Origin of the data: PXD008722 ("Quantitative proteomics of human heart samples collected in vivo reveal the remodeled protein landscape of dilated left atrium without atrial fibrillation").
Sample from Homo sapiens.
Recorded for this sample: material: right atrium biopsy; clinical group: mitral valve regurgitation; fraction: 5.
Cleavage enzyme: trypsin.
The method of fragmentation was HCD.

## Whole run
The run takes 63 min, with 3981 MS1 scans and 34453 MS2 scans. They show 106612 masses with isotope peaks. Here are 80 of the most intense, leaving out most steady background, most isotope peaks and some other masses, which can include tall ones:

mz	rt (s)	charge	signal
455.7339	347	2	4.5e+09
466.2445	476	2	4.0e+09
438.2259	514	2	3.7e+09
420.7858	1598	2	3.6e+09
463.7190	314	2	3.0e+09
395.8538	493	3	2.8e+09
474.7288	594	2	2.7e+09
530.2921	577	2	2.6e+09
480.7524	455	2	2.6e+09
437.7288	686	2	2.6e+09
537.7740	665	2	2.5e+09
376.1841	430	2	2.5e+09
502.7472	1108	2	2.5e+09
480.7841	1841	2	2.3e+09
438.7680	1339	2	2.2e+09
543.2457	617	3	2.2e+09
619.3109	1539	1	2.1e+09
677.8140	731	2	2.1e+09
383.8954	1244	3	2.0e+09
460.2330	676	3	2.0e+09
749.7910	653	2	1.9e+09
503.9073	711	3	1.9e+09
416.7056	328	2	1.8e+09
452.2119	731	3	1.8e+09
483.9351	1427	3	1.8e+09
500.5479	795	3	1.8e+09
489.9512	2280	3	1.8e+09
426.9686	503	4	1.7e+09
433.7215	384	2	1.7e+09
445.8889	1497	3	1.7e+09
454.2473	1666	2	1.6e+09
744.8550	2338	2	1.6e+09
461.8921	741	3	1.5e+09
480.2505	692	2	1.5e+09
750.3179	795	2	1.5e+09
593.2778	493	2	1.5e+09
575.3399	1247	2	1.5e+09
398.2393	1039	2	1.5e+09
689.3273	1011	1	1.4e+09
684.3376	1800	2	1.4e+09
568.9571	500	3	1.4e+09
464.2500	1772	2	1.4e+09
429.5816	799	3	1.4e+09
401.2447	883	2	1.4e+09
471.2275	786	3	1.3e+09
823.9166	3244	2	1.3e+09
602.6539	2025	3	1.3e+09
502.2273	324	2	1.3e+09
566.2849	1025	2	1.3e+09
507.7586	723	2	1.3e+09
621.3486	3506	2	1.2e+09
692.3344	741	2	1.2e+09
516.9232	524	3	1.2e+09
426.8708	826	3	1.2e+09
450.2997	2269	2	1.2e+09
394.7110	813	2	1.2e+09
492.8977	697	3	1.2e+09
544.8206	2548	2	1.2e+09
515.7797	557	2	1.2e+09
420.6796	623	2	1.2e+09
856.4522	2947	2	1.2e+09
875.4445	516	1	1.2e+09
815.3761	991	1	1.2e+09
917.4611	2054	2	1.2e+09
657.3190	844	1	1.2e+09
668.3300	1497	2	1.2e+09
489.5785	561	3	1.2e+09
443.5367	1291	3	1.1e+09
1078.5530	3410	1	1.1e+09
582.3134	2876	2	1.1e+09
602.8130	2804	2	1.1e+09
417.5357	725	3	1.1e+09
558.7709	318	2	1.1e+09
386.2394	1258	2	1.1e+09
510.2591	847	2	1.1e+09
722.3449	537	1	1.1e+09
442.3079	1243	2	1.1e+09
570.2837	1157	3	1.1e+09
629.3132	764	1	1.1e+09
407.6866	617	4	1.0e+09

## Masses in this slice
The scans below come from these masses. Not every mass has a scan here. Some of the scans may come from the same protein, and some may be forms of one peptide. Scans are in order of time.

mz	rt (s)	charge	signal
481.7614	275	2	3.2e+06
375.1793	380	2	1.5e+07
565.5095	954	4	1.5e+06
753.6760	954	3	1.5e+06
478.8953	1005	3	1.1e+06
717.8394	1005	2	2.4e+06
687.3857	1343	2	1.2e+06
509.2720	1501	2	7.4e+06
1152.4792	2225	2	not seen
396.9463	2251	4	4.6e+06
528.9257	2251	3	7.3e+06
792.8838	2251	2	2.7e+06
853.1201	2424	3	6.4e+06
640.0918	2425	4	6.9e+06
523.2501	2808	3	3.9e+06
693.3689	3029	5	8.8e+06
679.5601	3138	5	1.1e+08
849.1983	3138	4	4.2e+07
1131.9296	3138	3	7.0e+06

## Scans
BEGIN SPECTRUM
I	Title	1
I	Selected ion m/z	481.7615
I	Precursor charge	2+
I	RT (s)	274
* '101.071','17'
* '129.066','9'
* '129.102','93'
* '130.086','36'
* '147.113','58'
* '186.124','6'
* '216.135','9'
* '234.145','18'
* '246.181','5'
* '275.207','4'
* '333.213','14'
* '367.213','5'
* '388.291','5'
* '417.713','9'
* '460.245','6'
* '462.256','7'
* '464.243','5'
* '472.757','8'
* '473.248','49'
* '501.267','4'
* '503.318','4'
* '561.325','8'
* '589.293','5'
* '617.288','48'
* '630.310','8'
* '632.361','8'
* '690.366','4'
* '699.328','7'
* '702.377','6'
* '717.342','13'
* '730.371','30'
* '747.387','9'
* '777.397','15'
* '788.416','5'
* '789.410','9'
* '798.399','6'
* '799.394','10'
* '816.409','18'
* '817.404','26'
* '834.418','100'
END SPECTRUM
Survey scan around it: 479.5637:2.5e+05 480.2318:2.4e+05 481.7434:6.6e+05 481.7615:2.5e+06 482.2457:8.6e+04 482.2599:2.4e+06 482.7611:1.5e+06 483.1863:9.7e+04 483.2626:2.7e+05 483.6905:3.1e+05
Best candidate: KGSEVESVK
Estimated probability: 99%
Other contenders: -
Interpreted peaks:
y1	147.113
y2	246.181
y3	333.213
y4	462.256
y5	561.325
y6	690.366
y7	777.397
y8	834.418
y8++	417.713
b2	186.124
b5	501.267
b6	630.310
b7	717.342
b8	816.409
y1-H2O	129.102
y1-NH3	130.086
b7-H2O	699.328
b8-H2O	798.399
a8	788.416
prec-H2O++	472.757
prec-NH3++	473.248

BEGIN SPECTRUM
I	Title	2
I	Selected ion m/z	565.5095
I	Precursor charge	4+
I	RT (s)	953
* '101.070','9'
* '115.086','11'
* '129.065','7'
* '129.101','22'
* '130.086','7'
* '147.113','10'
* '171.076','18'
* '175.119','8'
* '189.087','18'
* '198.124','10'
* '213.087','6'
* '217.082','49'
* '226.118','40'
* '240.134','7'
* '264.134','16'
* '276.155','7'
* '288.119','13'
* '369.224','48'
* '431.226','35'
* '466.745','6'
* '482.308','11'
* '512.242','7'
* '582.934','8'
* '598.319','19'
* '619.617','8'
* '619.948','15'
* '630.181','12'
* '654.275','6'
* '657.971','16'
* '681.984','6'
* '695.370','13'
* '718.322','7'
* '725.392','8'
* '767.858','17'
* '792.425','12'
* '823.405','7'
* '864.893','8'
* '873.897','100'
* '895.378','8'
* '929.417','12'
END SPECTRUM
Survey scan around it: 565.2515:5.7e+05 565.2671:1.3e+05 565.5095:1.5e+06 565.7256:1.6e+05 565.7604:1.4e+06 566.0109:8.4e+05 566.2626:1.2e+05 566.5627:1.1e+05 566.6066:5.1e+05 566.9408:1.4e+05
Best candidate: TDAPQPDVKEEEEEKEEEK
Estimated probability: 90%
Other contenders: -
Interpreted peaks:
y1	147.113
y2	276.155
y10++	654.275
y11++	718.322
y12++	767.858
y12+++	512.242
y14++	873.897
y14+++	582.934
y16+++	657.971
b2	217.082
b3	288.119
y1-H2O	129.101
y1-NH3	130.086
y14-H2O++	864.893
y15-NH3++	929.417
a2	189.087
int PQ-CO	198.124
int PD	213.087
int PQ	226.118
immonium Q	101.070

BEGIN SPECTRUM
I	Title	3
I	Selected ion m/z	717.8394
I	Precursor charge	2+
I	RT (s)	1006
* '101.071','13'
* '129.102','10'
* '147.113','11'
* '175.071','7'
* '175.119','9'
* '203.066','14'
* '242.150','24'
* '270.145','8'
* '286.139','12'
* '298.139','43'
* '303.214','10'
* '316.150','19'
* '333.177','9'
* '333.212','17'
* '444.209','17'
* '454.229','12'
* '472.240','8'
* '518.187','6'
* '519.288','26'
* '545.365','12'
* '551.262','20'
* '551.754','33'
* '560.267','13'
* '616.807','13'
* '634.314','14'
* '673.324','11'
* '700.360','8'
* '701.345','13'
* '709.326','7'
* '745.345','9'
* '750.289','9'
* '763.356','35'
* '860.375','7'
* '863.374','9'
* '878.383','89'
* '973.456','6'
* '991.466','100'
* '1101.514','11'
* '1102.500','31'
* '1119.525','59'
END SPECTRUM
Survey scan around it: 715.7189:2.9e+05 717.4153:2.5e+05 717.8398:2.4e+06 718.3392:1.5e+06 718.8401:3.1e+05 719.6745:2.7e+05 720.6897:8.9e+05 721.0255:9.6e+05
Best candidate: DSIQLDEDSERK
Estimated probability: 99%
Other contenders: -
Interpreted peaks:
y1	147.113
y2	303.214
y4	519.288
y5	634.314
y6	763.356
y7	878.383
y8	991.466
y9	1119.525
y9++	560.267
y10++	616.807
b2	203.066
b3	316.150
b4	444.209
y1-H2O	129.102
y6-H2O	745.345
y7-H2O	860.375
y8-H2O	973.456
y9-H2O	1101.514
y9-NH3	1102.500
y9-H2O++	551.262
y9-NH3++	551.754
b3-H2O	298.139
a2	175.071
prec-NH3++	709.326
int IQ	242.150
immonium Q	101.071

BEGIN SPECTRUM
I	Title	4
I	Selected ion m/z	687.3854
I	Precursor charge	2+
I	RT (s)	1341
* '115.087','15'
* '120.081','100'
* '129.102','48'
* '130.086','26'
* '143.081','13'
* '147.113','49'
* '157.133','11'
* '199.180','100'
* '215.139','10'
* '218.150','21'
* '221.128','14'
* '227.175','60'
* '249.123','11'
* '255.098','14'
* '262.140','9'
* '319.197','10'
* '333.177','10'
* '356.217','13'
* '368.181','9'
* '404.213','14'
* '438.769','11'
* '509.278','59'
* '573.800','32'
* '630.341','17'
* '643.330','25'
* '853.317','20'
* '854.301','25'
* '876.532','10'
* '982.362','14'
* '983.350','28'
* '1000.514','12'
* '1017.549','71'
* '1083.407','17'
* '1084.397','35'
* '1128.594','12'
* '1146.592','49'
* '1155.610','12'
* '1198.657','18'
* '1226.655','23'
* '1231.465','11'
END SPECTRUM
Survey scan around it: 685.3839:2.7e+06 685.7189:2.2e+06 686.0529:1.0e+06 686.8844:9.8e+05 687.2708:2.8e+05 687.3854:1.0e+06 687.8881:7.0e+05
Best candidate: LIEPLRATC(+57.02)TAK with an M+1 precursor
Estimated probability: 99%
Other contenders: -
Interpreted peaks:
y1	147.113
y2	218.150
y3	319.197
y7++	404.213
y9	1017.549
y9++	509.278
y10	1146.592
y10++	573.800
y11++	630.341
b2	227.175
b3	356.217
b10	1155.610
b11	1226.655
y1-H2O	129.102
y1-NH3	130.086
y9-NH3	1000.514
b8-H2O	876.532
b8-H2O++	438.769
a2	199.180
a11	1198.657

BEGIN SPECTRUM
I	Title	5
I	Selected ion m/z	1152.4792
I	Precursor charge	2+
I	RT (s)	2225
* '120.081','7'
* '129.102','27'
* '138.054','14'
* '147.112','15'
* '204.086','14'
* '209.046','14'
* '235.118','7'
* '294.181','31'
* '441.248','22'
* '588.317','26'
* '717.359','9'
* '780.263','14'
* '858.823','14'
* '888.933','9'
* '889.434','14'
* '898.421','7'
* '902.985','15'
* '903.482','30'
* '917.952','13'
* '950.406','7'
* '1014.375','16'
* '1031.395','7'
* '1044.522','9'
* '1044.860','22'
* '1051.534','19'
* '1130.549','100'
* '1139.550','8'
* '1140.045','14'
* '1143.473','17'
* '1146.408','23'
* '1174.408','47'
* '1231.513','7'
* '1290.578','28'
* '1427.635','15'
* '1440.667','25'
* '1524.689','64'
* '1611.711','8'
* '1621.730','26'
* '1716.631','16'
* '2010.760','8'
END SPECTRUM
Best candidate: MSGEC(+57.02)QSPHC(+57.02)PGTSAEFFFK
Estimated probability: 99%
Other contenders: -
Interpreted peaks:
y1	147.112
y2	294.181
y3	441.248
y4	588.317
y5	717.359
y10	1130.549
y11	1290.578
y12	1427.635
y13	1524.689
y14	1611.711
y16++	950.406
b7	780.263
b9	1014.375
b10	1174.408
b16	1716.631
b16++	858.823
b18	2010.760
y1-H2O	129.102
a10	1146.408
prec-H2O++	1143.473
int PH	235.118
immonium F	120.081

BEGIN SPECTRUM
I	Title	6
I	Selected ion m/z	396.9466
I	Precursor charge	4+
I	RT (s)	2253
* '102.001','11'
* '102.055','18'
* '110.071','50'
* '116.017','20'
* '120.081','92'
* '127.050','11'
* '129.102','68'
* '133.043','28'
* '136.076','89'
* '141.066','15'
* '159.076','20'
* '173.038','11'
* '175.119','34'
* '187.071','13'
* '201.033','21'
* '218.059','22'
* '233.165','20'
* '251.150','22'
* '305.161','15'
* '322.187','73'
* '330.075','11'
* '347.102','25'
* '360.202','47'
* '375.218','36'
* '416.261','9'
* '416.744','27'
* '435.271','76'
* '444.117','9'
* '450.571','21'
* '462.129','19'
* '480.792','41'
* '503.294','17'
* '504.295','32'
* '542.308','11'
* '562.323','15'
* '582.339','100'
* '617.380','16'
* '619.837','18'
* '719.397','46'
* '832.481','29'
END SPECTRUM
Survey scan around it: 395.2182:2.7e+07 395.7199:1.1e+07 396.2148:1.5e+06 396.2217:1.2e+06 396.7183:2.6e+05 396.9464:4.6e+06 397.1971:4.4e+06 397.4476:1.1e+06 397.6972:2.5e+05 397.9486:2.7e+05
Best candidate: C(+57.02)GEDYKLHFIFR
Estimated probability: 99%
Other contenders: -
Interpreted peaks:
y1	175.119
y2	322.187
y3	435.271
y4	582.339
y5	719.397
y5++	360.202
y6	832.481
y6++	416.744
y7++	480.792
y8++	562.323
y8+++	375.218
y9++	619.837
b2	218.059
b3	347.102
b4	462.129
y2-NH3	305.161
b4-H2O	444.117
a1	133.043
int GE-CO	159.076
int GE	187.071
int LH	251.150
int YKLH	542.308
immonium E	102.055
immonium H	110.071
immonium F	120.081
immonium Y	136.076

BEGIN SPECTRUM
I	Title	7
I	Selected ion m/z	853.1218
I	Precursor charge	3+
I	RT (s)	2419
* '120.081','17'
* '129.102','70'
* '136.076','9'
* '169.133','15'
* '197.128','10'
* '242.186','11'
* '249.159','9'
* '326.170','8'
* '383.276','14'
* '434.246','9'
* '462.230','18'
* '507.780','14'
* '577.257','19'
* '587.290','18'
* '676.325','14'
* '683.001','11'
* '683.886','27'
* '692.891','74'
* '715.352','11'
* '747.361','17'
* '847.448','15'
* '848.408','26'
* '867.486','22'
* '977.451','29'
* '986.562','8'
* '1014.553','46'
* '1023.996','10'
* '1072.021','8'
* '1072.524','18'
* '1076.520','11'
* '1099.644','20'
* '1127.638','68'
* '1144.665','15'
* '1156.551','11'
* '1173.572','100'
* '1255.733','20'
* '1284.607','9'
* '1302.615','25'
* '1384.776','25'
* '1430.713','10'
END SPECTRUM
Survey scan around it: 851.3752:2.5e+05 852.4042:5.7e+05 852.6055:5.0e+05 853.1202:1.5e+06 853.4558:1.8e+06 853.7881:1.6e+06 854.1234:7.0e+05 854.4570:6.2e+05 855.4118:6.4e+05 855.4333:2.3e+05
Best candidate: ILRPGGC(+57.02)LFLKEPVETAVDNNSK
Estimated probability: 99%
Other contenders: -
Interpreted peaks:
y4	462.230
y5	577.257
y6	676.325
y7	747.361
y8	848.408
y9	977.451
y10	1076.520
y11	1173.572
y11++	587.290
y12	1302.615
y13	1430.713
b3	383.276
b8	867.486
b8++	434.246
b9	1014.553
b9++	507.780
b10	1127.638
b11	1255.733
b12	1384.776
b12++	692.891
y1-H2O	129.102
y11-NH3	1156.551
y12-H2O	1284.607
b12-H2O++	683.886
a9	986.562
a10	1099.644
prec-NH3+++	847.448
int PV-CO	169.133
int PV	197.128
int LK	242.186
int EPV	326.170
immonium F	120.081

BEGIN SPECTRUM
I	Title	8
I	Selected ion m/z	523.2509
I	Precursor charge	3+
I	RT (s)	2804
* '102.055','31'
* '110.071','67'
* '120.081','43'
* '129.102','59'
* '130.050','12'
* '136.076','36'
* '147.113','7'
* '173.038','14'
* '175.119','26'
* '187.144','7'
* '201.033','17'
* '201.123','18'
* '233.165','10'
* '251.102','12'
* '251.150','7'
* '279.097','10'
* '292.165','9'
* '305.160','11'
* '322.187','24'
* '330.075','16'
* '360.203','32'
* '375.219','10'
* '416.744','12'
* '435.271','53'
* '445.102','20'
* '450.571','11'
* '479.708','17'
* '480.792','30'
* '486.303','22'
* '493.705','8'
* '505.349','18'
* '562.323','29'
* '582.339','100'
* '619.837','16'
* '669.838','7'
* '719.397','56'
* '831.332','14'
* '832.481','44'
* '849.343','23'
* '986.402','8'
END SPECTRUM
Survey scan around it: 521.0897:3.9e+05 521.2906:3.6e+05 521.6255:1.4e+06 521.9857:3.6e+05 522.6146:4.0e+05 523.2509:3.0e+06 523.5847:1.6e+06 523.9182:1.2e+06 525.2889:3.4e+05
Relative to scan 6, this peptide measures about 17.03 Da lighter. The peaks in common include that scan's y4, y5, y5++, y6, y6++, y7++, y8++ and y9++. Moved by the same mass: scan 6's b2 to 201.033, b3 to 330.075, b4 to 445.102.
Best candidate: C(+39.99)GEDYKLHFIFR
Estimated probability: 75%
Other contenders: -
Interpreted peaks:
y1	175.119
y2	322.187
y3	435.271
y4	582.339
y5	719.397
y5++	360.203
y6	832.481
y6++	416.744
y7++	480.792
y8++	562.323
y9++	619.837
b2	201.033
b3	330.075
b4	445.102
b7	849.343
b8	986.402
b8++	493.705
y2-NH3	305.160
b7-H2O	831.332
a2	173.038
int DY-CO	251.102
int LH	251.150
int DY	279.097
int YK	292.165
immonium E	102.055
immonium H	110.071
immonium F	120.081
immonium Y	136.076

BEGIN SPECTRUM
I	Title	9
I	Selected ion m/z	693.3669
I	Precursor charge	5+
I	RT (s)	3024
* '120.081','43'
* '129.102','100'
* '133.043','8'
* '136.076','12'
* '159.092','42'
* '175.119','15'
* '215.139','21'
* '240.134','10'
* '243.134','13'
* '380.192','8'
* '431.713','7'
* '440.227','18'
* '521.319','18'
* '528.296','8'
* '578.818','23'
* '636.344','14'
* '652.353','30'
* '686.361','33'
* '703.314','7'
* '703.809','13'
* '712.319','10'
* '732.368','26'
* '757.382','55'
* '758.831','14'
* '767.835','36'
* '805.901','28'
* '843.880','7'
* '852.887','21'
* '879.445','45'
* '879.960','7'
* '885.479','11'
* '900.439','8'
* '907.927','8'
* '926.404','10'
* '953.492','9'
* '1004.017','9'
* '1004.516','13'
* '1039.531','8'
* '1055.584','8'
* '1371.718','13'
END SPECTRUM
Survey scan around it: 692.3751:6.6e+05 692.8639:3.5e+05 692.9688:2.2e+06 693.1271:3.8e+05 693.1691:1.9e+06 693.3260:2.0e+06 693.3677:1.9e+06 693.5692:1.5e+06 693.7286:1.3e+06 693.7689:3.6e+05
Best candidate: LEKPPKEGVYELATFQMKPGGPALWGDAFKR with an M+2 precursor
Estimated probability: 90%
Other contenders: -
Interpreted peaks:
y1	175.119
y4	521.319
y5	636.344
y7	879.445
y7++	440.227
y13	1371.718
y13++	686.361
y16++	879.960
y17++	953.492
y18++	1004.017
y19++	1039.531
b2	243.134
b28+++	1004.516
y7-NH3++	431.713
a2	215.139
int PGGPA	380.192
immonium F	120.081
immonium Y	136.076
immonium W	159.092

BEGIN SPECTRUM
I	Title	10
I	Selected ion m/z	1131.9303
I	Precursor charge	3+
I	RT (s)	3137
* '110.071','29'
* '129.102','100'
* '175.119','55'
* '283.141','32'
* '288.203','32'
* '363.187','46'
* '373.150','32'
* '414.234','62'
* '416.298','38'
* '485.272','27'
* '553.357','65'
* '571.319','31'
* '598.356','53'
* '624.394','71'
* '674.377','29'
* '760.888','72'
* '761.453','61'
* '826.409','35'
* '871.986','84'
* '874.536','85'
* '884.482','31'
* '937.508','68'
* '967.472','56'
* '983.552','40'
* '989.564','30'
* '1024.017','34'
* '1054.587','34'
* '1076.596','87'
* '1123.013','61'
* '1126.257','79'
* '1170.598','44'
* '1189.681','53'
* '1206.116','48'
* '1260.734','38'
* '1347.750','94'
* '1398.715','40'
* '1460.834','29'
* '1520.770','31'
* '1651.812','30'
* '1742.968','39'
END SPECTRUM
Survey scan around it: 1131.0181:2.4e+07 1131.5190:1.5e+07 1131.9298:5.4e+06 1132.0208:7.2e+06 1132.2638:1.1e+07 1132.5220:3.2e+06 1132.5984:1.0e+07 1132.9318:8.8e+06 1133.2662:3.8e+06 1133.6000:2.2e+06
Best candidate: KVADALTNAVAHVDDMPNALSALSDLHAHKLR
Estimated probability: 99%
Other contenders: -
Interpreted peaks:
y1	175.119
y2	288.203
y3	416.298
y4	553.357
y5	624.394
y6	761.453
y7	874.536
y8	989.564
y9	1076.596
y10	1189.681
y12	1347.750
y12++	674.377
y13	1460.834
y16	1742.968
y16++	871.986
y17++	937.508
y21++	1170.598
y22++	1206.116
y26++	1398.715
b4	414.234
b5	485.272
b6	598.356
b9	884.482
b10	983.552
b11	1054.587
b15	1520.770
b15++	760.888
b16	1651.812
b16++	826.409
b19++	967.472
b20++	1024.017
prec-NH3+++	1126.257
int PNA	283.141
immonium H	110.071

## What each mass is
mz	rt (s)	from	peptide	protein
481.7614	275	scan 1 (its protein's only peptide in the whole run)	KGSEVESVK	PRKACB (rests on one peptide)
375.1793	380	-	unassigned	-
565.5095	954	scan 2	TDAPQPDVKEEEEEKEEEK	CANX
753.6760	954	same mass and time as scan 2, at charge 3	TDAPQPDVKEEEEEKEEEK	CANX
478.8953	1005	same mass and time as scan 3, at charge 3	DSIQLDEDSERK	CAND2
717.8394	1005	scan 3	DSIQLDEDSERK	CAND2
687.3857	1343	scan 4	LIEPLRATC(+57.02)TAK with an M+1 precursor	CAND2
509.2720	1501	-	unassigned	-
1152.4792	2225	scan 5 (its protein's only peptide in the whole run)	MSGEC(+57.02)QSPHC(+57.02)PGTSAEFFFK	PRKN (rests on one peptide)
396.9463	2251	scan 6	C(+57.02)GEDYKLHFIFR	CANX (or a close relative)
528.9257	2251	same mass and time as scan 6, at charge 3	C(+57.02)GEDYKLHFIFR	CANX (or a close relative)
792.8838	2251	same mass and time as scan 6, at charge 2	C(+57.02)GEDYKLHFIFR	CANX (or a close relative)
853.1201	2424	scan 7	ILRPGGC(+57.02)LFLKEPVETAVDNNSK	CIAPIN1
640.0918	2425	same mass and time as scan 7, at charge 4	ILRPGGC(+57.02)LFLKEPVETAVDNNSK	CIAPIN1
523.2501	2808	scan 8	C(+39.99)GEDYKLHFIFR (uncertain)	CANX (or a close relative), if the peptide is right
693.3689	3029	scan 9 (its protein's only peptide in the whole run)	LEKPPKEGVYELATFQMKPGGPALWGDAFKR with an M+2 precursor	NIPSNAP3A (rests on one peptide)
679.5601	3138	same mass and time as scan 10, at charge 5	KVADALTNAVAHVDDMPNALSALSDLHAHKLR	HBA1 (or a close relative)
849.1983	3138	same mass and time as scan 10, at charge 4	KVADALTNAVAHVDDMPNALSALSDLHAHKLR	HBA1 (or a close relative)
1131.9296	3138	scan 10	KVADALTNAVAHVDDMPNALSALSDLHAHKLR	HBA1 (or a close relative)

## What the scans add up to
- Scans 2 and 6: 2 peptides of Calnexin (CANX, P27824). These scans cover residues 194-205 and 517-535 of its 592 residues. 1 of the peptides could also come from a close relative. Scan 8 may belong here too.
- Scans 3 and 4: 2 peptides of Cullin-associated NEDD8-dissociated protein 2 (CAND2, O75155). These scans cover residues 37-48 and 1150-1161 of its 1236 residues.